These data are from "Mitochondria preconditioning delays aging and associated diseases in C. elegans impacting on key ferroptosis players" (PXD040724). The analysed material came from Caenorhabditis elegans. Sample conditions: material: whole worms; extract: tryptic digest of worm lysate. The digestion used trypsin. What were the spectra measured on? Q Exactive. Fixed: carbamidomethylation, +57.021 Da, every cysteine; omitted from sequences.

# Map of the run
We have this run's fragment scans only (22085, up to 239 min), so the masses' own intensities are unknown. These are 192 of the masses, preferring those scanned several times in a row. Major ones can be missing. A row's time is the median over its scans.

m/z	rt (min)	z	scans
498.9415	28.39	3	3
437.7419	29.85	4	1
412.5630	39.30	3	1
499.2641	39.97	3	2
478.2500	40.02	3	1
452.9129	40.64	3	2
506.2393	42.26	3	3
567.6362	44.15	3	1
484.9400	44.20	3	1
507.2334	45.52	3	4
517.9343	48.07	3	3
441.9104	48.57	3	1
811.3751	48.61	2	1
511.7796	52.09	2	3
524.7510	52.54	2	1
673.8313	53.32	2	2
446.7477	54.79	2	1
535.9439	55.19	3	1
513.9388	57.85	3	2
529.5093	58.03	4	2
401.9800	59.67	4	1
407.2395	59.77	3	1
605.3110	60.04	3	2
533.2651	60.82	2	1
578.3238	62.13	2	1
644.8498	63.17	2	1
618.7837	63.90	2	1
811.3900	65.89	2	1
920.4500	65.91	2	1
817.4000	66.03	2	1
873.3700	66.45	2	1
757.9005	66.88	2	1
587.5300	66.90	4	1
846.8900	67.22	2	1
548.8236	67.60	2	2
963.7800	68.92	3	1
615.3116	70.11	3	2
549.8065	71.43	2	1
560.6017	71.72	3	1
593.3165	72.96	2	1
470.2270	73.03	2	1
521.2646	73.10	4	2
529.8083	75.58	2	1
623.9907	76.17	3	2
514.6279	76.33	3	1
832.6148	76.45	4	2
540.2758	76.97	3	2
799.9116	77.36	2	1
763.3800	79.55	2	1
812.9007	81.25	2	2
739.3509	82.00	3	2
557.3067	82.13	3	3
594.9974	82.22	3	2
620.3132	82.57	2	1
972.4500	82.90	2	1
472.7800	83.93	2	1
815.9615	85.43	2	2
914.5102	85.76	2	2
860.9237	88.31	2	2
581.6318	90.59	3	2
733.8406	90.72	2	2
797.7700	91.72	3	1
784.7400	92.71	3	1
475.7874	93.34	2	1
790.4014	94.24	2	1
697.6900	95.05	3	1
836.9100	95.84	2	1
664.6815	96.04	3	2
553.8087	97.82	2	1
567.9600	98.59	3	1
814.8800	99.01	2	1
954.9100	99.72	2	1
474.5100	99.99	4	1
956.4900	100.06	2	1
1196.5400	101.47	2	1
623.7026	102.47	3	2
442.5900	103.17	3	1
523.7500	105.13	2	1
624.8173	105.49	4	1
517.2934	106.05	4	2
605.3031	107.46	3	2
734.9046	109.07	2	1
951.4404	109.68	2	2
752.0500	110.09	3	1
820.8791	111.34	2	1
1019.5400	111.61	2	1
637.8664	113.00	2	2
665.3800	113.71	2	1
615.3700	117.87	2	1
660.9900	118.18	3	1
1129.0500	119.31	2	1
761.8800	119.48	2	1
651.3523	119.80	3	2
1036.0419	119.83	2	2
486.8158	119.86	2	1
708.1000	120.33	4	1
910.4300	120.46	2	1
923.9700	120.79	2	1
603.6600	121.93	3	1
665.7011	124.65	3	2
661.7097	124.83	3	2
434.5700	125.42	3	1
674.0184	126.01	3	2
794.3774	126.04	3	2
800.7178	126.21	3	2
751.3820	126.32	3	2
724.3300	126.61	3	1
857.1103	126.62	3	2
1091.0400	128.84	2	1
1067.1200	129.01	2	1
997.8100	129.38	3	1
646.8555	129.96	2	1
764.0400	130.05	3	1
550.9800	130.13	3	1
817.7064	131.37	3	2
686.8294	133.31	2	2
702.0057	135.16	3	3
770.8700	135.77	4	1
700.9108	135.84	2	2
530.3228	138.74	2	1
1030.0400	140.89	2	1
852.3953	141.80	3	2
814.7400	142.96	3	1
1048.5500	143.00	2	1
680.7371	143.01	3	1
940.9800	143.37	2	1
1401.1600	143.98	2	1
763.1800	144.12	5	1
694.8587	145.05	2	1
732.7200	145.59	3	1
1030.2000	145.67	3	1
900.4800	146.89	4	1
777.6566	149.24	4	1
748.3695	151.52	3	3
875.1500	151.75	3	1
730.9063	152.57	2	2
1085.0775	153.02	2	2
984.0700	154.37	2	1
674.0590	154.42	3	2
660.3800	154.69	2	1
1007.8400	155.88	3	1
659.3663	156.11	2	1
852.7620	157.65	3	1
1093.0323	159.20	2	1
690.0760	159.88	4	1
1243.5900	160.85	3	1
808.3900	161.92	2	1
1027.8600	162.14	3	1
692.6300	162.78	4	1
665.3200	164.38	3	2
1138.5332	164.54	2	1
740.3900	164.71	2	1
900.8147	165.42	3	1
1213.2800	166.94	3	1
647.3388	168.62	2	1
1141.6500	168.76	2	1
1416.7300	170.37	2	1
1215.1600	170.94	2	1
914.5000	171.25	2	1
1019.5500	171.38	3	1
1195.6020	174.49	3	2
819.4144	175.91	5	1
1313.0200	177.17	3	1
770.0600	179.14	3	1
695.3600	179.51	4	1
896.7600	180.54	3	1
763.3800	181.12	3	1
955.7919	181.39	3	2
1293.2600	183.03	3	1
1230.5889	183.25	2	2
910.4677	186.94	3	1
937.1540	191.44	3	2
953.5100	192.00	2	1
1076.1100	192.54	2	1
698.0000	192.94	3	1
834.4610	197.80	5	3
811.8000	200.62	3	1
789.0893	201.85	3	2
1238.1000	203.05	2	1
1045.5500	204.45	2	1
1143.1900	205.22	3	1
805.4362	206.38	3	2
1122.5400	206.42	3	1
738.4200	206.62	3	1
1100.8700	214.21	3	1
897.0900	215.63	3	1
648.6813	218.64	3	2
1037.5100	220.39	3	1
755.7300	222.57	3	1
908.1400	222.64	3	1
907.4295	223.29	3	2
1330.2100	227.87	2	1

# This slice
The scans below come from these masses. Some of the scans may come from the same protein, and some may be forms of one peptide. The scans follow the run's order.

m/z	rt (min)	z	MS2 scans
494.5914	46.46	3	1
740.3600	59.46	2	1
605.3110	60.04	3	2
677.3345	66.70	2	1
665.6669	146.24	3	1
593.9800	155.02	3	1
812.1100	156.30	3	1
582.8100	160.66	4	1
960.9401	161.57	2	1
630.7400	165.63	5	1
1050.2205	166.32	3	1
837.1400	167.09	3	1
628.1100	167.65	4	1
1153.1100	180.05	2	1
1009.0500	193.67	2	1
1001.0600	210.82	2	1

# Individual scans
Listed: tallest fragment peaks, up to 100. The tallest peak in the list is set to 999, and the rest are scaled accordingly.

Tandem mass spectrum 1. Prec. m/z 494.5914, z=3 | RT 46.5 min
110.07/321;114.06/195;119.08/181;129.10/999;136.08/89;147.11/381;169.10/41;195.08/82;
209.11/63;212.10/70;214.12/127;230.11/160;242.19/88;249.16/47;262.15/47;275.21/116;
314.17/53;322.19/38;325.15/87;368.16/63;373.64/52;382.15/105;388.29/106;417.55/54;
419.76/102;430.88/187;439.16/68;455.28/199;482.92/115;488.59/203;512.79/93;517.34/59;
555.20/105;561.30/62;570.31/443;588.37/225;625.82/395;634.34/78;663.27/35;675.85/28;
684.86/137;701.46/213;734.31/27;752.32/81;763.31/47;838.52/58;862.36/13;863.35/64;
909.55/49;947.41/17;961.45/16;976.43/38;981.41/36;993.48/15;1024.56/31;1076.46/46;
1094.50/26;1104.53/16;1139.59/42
Peak annotations: immonium H = 110.07, b1 = 114.06, y1-H2O = 129.10, y1 = 147.11, internal-AH = 209.11, internal-TQ-H2O = 212.10, internal-TQ = 230.11, internal-LK = 242.19, y2 = 275.21, internal-LAE = 314.17, internal-AHL = 322.19, b3-H2O = 325.15, b7-H2O++ = 382.15, y3 = 388.29, y7++ = 419.76, internal-DDAH = 439.16, y8++ = 455.28, precursor-H2O+++ = 488.59, y9++ = 512.79, y4 = 517.34, b5-H2O = 555.20, y10-H2O++ = 561.30, y10++ = 570.31, y5 = 588.37, y11-NH3++ = 625.82, y11++ = 634.34, y12-H2O++ = 675.85, y12++ = 684.86, y6 = 701.46, y7 = 838.52, y8 = 909.55, b10-H2O = 1076.46
Proposed sequence: (ac)-ATQDDAHLAELKK
Confidence: confident
Runners-up: -

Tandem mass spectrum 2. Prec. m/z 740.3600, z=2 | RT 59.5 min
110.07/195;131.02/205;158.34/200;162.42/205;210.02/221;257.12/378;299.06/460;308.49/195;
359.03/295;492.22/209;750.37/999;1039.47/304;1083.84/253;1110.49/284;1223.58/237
Peak annotations: b3 = 257.12, y6 = 750.37, y9 = 1039.47, y10 = 1110.49, y11 = 1223.58
Proposed sequence: AGQLASSDPDYSIR
Confidence: fairly confident
Runners-up: -

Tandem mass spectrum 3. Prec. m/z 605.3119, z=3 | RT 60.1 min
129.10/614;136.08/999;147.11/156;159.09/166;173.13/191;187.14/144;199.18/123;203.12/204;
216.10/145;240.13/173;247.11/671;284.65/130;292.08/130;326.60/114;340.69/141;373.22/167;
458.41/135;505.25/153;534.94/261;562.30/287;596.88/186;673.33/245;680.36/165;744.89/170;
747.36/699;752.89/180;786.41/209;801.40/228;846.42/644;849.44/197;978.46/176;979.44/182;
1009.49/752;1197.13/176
Peak annotations: y1-H2O = 129.10, immonium Y = 136.08, y1 = 147.11, internal-QS = 216.10, y8++ = 505.25, b6-H2O = 673.33, y6 = 747.36, b7-H2O = 786.41, y8 = 1009.49
Proposed sequence: QYQSAILYVNDDQKK with an M+1 precursor
Confidence: fairly confident
Runners-up: -

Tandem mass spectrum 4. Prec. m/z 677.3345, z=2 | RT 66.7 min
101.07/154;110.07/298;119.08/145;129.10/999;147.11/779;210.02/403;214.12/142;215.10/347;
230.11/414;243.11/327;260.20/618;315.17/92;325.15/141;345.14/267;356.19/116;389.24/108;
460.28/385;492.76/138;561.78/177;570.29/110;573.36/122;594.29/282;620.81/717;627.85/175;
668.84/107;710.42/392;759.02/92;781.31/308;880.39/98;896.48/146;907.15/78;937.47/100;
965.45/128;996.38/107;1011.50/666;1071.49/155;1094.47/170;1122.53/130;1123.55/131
Relative to scan 1, this peptide measures about 128.10 Da lighter. Recurring here: that scan's y1. Moved by the same mass: that scan's y3 to 260.20 (y2 here), y4 to 389.24 (y3 here), y5 to 460.28 (y4 here), y6 to 573.36 (y5 here), y7 to 710.42 (y6 here).
Peak annotations: immonium Q = 101.07, immonium H = 110.07, y1-H2O = 129.10, y1 = 147.11, b2 = 215.10, internal-TQ = 230.11, y2 = 260.20, a3 = 315.17, b3-H2O = 325.15, internal-TQD = 345.14, y3 = 389.24, y4 = 460.28, y10-NH3++ = 561.78, y10++ = 570.29, y5 = 573.36, y11++ = 620.81, y6 = 710.42, b7 = 781.31, y8 = 896.48, y9 = 1011.50, b10 = 1094.47, y10-NH3 = 1122.53
Proposed sequence: (ac)-ATQDDAHLAELK
Confidence: confident
Runners-up: -

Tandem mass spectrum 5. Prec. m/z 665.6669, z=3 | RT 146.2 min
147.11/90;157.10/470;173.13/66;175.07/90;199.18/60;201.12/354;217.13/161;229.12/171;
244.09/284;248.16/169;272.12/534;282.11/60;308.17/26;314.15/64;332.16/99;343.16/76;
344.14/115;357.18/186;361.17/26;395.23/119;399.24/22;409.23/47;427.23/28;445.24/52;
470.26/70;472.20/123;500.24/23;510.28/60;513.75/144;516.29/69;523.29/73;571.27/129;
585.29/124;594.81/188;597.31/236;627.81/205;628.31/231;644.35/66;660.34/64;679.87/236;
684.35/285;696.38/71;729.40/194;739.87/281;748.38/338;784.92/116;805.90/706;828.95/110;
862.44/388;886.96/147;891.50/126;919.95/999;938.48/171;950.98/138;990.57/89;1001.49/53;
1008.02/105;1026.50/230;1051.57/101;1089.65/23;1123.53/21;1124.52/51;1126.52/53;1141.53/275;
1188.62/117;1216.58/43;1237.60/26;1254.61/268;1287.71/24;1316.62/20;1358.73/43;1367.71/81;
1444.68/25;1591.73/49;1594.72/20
Peak annotations: y1 = 147.11, b2 = 157.10, internal-DL-CO = 201.12, internal-DL = 229.12, internal-DQ = 244.09, y2 = 248.16, b3 = 272.12, internal-DLD = 344.14, internal-LDQ = 357.18, y3 = 395.23, internal-LDQL = 470.26, internal-DLDQ = 472.20, b5 = 500.24, y8++ = 513.75, y4 = 523.29, y9++ = 571.27, y10++ = 627.81, y10++ isotope = 628.31, y11++ = 684.35, y12-NH3++ = 739.87, y12++ = 748.38, y13++ = 805.90, y14++ = 862.44, y15++ = 919.95, y8 = 1026.50, y9-H2O = 1123.53, y9 = 1141.53, y10 = 1254.61, y11 = 1367.71
Proposed sequence: GVDLDQLLDMSREQFTK
Confidence: confident
Runners-up: -

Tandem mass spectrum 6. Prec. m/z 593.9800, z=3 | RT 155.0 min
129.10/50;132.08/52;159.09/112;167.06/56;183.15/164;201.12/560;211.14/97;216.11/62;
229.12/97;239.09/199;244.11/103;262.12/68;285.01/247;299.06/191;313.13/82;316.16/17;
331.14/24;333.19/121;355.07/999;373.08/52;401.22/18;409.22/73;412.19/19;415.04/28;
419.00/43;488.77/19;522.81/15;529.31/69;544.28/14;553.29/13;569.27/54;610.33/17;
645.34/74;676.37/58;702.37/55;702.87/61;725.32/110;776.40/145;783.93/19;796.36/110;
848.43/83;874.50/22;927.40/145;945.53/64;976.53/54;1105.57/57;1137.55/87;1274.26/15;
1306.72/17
Peak annotations: y1-H2O = 129.10, immonium W = 159.09, a2 = 201.12, b2 = 229.12, y2-NH3 = 316.16, y2 = 333.19, y8++ = 488.77, y4 = 529.31, y9-H2O++ = 544.28, y9++ = 553.29, y11++ = 645.34, y5 = 676.37, y12++ = 702.37, y12++ isotope = 702.87, y7 = 848.43, y8 = 976.53, y9 = 1105.57
Proposed sequence: DLFNAIEKGDFPVWK with an M+1 precursor
Confidence: fairly confident
Runners-up: DLFN(deam)AIEKGDFPVWK [doubtful]
A deamidated peptide is hard to tell from a heavier isotope of the unmodified one.

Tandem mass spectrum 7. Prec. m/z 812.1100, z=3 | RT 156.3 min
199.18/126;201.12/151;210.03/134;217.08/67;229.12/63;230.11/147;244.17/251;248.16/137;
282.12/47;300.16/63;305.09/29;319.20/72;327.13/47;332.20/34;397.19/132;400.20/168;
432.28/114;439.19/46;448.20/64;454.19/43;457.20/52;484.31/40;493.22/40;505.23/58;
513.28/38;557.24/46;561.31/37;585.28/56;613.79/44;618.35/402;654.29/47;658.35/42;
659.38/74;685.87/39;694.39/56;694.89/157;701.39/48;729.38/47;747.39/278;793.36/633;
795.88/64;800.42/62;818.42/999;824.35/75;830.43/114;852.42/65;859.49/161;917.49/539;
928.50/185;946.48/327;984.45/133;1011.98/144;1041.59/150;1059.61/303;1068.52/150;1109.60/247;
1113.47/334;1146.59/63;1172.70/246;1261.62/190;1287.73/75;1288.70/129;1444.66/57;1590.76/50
Peak annotations: internal-LS = 201.12, internal-DT = 217.08, internal-LD = 229.12, internal-TQ = 230.11, y2 = 248.16, internal-VAE = 300.16, y3 = 319.20, y4 = 432.28, internal-LFDE = 505.23, y6 = 618.35, b12-H2O++ = 685.87, b12++ = 694.89, b6-NH3 = 729.38, y7 = 747.39, y8-H2O = 800.42, y8 = 818.42, b7 = 859.49, y9 = 917.49, b8-H2O = 928.50, b9-H2O = 1041.59, b9 = 1059.61, y11 = 1146.59, b10 = 1172.70, y12 = 1261.62, b11 = 1287.73
Proposed sequence: KILFDELSLLDTQVAEGELATK with an M+1 precursor
Confidence: confident
Runners-up: -

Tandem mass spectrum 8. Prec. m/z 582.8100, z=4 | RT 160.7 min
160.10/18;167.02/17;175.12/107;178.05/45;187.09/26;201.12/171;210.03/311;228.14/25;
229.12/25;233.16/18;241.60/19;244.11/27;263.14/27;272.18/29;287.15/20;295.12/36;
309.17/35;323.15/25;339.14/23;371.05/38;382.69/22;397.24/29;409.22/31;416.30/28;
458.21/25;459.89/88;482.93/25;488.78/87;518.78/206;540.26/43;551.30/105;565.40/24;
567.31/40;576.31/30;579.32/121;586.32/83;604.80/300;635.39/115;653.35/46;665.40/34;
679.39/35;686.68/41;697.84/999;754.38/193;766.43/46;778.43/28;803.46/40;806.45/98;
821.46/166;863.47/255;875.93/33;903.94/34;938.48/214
Peak annotations: y1 = 175.12, internal-GW = 244.11, y7++ = 518.78, internal-PPLGW = 551.30, y9++ = 604.80, b7 = 635.39, y16+++ = 686.68, y10++ = 697.84, y11++ = 754.38, b8-H2O = 803.46, b8 = 821.46, y13++ = 875.93
Proposed sequence: AAKPPLGWIWGDFFRPWQR
Confidence: confident
Runners-up: -

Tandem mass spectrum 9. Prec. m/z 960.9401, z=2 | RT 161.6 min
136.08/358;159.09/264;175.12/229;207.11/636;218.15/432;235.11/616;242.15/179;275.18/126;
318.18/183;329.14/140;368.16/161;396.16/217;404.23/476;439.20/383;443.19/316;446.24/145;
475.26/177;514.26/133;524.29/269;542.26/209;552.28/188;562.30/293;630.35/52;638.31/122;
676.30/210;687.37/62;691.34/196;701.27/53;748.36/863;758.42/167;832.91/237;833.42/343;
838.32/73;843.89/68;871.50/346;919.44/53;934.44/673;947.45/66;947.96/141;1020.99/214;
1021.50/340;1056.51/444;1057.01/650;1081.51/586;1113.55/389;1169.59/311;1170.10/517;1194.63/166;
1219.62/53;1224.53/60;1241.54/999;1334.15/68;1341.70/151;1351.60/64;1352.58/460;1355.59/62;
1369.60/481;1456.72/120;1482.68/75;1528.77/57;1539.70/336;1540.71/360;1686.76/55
Peak annotations: immonium Y = 136.08, immonium W = 159.09, a2 = 207.11, y2 = 218.15, b2 = 235.11, internal-LQ = 242.15, internal-FGL = 318.18, internal-YFG = 368.16, y3 = 404.23, b4 = 439.20, internal-FGLQ = 446.24, y4 = 475.26, a5 = 524.29, b5 = 552.28, y5 = 562.30, y11-H2O++ = 676.30, y6 = 691.34, y7 = 748.36, y14++ = 843.89, y8 = 934.44, y9 = 1081.51, y10 = 1241.54, y11-NH3 = 1352.58, y11 = 1369.60, y12 = 1482.68, y13 = 1539.70, y13 isotope = 1540.71, y14 = 1686.76
Proposed sequence: AYFGLQCFWGESAWAK
Confidence: confident
Runners-up: -
Probably co-isolated: VNDNVLIAFGGDHADFHWLQNVIER (3+), giving y1 = 175.12, b3 = 329.14, b4 = 443.19, b5 = 542.26, y5 = 630.35, y6 = 758.42, y7 = 871.50, y9 = 1194.63, y10 = 1341.70

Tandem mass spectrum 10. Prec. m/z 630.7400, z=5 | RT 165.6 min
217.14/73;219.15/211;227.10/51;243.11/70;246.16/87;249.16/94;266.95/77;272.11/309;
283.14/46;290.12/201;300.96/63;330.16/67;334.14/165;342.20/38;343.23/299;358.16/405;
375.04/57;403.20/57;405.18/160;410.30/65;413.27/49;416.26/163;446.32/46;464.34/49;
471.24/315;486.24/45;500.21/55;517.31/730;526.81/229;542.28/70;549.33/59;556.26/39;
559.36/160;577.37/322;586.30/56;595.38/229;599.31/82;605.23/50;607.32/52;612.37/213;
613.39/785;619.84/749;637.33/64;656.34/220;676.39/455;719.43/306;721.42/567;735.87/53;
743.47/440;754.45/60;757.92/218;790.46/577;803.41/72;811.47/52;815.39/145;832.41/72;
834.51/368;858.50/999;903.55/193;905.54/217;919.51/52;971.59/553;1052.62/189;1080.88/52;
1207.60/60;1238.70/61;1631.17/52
Peak annotations: a2 = 219.15, internal-GEF = 334.14, y3 = 343.23, internal-GEFA = 405.18, b4-H2O = 471.24, internal-KPEM = 486.24, y9++ = 526.81, y11++ = 619.84, y12++ = 676.39, y6 = 721.42, b13-NH3++ = 735.87, y13++ = 757.92, b7-NH3 = 815.39, b7 = 832.41, y7 = 834.51, y8 = 905.54, y9 = 1052.62, y11 = 1238.70
Proposed sequence: VFNQTEIKPEMIGFYLGEFAISYKPVK with an M+1 precursor
Confidence: fairly confident
Runners-up: -

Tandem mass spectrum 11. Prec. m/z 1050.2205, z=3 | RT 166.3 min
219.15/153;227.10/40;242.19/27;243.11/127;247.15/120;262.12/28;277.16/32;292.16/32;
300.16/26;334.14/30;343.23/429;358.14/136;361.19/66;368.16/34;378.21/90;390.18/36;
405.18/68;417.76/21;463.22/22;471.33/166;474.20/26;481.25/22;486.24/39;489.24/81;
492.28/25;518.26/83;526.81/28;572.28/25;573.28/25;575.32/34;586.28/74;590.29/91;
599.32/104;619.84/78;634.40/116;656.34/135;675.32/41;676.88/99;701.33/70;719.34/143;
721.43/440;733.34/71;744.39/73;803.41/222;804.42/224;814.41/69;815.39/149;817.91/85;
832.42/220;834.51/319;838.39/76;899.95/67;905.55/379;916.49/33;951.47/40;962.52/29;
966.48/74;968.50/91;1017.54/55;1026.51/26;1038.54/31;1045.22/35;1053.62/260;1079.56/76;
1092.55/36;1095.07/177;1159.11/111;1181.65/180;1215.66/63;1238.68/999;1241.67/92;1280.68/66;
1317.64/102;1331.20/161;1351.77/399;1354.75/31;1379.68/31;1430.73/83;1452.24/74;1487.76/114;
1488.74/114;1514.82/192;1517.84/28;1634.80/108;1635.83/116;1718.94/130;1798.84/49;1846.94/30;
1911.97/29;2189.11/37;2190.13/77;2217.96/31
Peak annotations: a2 = 219.15, internal-PE = 227.10, internal-IK = 242.19, internal-NQ = 243.11, b2 = 247.15, internal-FN = 262.12, internal-YL = 277.16, internal-YK = 292.16, internal-LGE = 300.16, internal-GEF = 334.14, y3 = 343.23, internal-PEM = 358.14, b3 = 361.19, internal-GFY = 368.16, internal-FNQ = 390.18, internal-GEFA = 405.18, y7++ = 417.76, internal-YLGE = 463.22, y4 = 471.33, internal-KPEM = 486.24, b4 = 489.24, internal-ISYK = 492.28, y9++ = 526.81, b5-H2O = 572.28, b5 = 590.29, y11++ = 619.84, y5 = 634.40, internal-PEMIGF = 675.32, b6-H2O = 701.33, b6 = 719.34, y6 = 721.43, b13++ = 744.39, b7-H2O = 814.41, b7-NH3 = 815.39, b14++ = 817.91, b7 = 832.42, y7 = 834.51, y8 = 905.55, y16++ = 916.49, y19++ = 1095.07, y20++ = 1159.11, y10 = 1181.65, y21++ = 1215.66, y11 = 1238.68, b11 = 1317.64, y12 = 1351.77, b12 = 1430.73, b25++ = 1452.24, b13 = 1487.76, y13 = 1514.82, b14 = 1634.80, y15 = 1718.94, y19 = 2189.11
Proposed sequence: VFNQTEIKPEMIGFYLGEFAISYKPVK
Confidence: confident
Runners-up: -

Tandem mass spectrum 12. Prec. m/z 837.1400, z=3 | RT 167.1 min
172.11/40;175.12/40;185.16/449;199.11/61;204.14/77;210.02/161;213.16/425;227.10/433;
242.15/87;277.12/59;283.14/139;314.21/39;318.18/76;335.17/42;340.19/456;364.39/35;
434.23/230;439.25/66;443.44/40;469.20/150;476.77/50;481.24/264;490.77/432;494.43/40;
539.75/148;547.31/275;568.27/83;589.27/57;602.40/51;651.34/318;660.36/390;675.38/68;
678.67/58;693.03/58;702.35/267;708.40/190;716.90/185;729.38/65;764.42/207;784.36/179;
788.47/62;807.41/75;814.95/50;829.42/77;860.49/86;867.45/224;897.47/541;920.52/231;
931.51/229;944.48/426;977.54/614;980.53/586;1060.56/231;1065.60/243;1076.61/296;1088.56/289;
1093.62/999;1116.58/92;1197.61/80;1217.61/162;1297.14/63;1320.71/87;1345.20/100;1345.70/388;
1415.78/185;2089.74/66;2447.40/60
Peak annotations: internal-LV-CO = 185.16, internal-PE-CO = 199.11, y2 = 204.14, internal-LV = 213.16, internal-PE = 227.10, y3 = 318.18, internal-LPE = 340.19, b7++ = 434.23, internal-PELV = 439.25, y4 = 481.24, b8++ = 490.77, b9++ = 547.31, y6 = 651.34, b11++ = 660.36, y14++ = 708.40, b12++ = 716.90, y7 = 764.42, b15-NH3++ = 814.95, b7 = 867.45, y9 = 920.52, y10 = 977.54, b8 = 980.53, y11 = 1076.61, b9 = 1093.62, y14 = 1415.78
Proposed sequence: THLRDMIILPELVGGVIGIYNGK with an M+1 precursor
Confidence: confident
Runners-up: -

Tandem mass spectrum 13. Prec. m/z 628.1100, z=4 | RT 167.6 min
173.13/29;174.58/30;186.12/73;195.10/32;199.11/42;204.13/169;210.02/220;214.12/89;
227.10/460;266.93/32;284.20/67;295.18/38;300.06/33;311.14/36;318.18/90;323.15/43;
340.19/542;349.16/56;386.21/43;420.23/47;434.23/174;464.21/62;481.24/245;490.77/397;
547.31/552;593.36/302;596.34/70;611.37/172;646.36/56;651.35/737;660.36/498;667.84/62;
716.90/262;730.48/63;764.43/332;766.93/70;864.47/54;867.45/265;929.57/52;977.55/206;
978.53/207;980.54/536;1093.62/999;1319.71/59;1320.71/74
Peak annotations: y2-H2O = 186.12, internal-PE-CO = 199.11, y2 = 204.13, internal-VGG = 214.12, internal-PE = 227.10, internal-IGI = 284.20, y3 = 318.18, internal-LPE = 340.19, b7++ = 434.23, y4-NH3 = 464.21, y4 = 481.24, b8++ = 490.77, b9++ = 547.31, y6 = 651.35, b11++ = 660.36, b12++ = 716.90, y7 = 764.43, b16-NH3++ = 864.47, b7 = 867.45, y10 = 977.55, b8 = 980.54, b9 = 1093.62, b11 = 1319.71, b11 isotope = 1320.71
Proposed sequence: THLRDMIILPELVGGVIGIYNGK with an M+1 precursor
Confidence: confident
Runners-up: -

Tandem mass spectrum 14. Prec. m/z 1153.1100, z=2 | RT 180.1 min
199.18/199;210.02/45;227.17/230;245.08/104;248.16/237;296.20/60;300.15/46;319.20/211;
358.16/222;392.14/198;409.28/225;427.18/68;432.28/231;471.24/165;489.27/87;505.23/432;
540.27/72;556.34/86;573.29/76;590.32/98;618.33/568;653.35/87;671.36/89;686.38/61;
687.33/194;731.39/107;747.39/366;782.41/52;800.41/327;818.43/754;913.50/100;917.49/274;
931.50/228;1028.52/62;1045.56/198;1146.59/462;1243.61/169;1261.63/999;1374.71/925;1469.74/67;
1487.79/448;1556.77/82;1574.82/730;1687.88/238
Peak annotations: a2 = 199.18, b2 = 227.17, internal-DE = 245.08, y2 = 248.16, internal-VAE = 300.15, y3 = 319.20, internal-DEL = 358.16, internal-FDE = 392.14, y4 = 432.28, b4 = 489.27, internal-LFDE = 505.23, b6 = 731.39, y7 = 747.39, b7-H2O = 800.41, b7 = 818.43, b8-H2O = 913.50, y9 = 917.49, b8 = 931.50, y10-NH3 = 1028.52, y10 = 1045.56, y11 = 1146.59, y12-H2O = 1243.61, y12 = 1261.63, y13 = 1374.71, b13 = 1487.79, y15 = 1574.82, b15 = 1687.88
Proposed sequence: ILFDELSLLDTQVAEGELATK
Confidence: confident
Runners-up: -

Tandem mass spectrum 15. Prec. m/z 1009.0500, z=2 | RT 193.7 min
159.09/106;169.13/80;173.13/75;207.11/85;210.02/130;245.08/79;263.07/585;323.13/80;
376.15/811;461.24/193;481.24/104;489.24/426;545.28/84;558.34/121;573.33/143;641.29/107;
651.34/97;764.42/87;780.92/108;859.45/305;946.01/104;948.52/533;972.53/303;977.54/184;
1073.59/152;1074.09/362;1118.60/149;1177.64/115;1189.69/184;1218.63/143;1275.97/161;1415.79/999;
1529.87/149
Peak annotations: b2 = 263.07, b3 = 376.15, a4 = 461.24, y4 = 481.24, b4 = 489.24, y6 = 651.34, b7-CH4SO = 764.42, y10 = 977.54, y12 = 1189.69, y14 = 1415.79
Proposed sequence: DM(ox)IILPELVGGVIGIYNGK
Confidence: confident
Runners-up: -

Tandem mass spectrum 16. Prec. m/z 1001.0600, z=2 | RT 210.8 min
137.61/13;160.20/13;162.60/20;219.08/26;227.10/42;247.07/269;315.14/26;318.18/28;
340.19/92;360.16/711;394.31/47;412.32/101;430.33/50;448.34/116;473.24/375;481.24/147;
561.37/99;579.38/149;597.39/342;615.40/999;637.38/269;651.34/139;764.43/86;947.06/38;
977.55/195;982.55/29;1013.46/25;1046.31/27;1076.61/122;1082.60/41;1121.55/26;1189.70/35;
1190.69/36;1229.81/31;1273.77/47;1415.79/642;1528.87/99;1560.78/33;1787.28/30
Against scan 15, this peptide measures about 15.98 Da lighter. Shared peaks include that scan's y4, y6, y10, y12 and y14.
Peak annotations: a2 = 219.08, internal-PE = 227.10, b2 = 247.07, y3 = 318.18, internal-LPE = 340.19, b3 = 360.16, b4 = 473.24, y4 = 481.24, y6 = 651.34, y7 = 764.43, y10 = 977.55, y11 = 1076.61, y12 = 1189.70, y12 isotope = 1190.69, y14 = 1415.79, y15 = 1528.87
Proposed sequence: DMIILPELVGGVIGIYNGK
Confidence: confident
Runners-up: -

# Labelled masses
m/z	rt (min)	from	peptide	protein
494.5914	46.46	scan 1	(ac)-ATQDDAHLAELKK	rps-15
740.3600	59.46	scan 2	AGQLASSDPDYSIR	ctl-2
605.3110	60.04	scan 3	QYQSAILYVNDDQKK with an M+1 precursor	msra-1
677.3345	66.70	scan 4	(ac)-ATQDDAHLAELK	rps-15
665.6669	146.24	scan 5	GVDLDQLLDMSREQFTK	rps-15
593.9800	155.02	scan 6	DLFNAIEKGDFPVWK with an M+1 precursor	ctl-2
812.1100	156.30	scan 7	KILFDELSLLDTQVAEGELATK with an M+1 precursor	msra-1
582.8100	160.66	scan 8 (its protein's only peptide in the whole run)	AAKPPLGWIWGDFFRPWQR	mrpl-15 (rests on one peptide)
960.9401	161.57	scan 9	AYFGLQCFWGESAWAK	msra-1
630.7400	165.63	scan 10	VFNQTEIKPEMIGFYLGEFAISYKPVK with an M+1 precursor	rps-15
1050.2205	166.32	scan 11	VFNQTEIKPEMIGFYLGEFAISYKPVK	rps-15
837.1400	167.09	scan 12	THLRDMIILPELVGGVIGIYNGK with an M+1 precursor	rps-15
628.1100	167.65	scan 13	THLRDMIILPELVGGVIGIYNGK with an M+1 precursor	rps-15
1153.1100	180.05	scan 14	ILFDELSLLDTQVAEGELATK	msra-1
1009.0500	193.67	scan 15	DM(ox)IILPELVGGVIGIYNGK	rps-15
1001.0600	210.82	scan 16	DMIILPELVGGVIGIYNGK	rps-15

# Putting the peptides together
- Scans 1, 4, 5, 10, 11, 12, 13, 15 and 16: 6 peptides of Small ribosomal subunit protein uS19 (rps-15, Q9XVP0). These scans cover residues 2-14, 25-41 and 84-133 of its 151 residues.
- Scans 2 and 6: 2 peptides of Peroxisomal catalase 1 (ctl-2, Q27487). These scans cover residues 246-274 of its 500 residues.
- Scans 3, 7, 9 and 14: 4 peptides of peptide-methionine (S)-S-oxide reductase (msra-1, O02089). These scans cover residues 7-22, 84-98 and 140-161 of its 207 residues.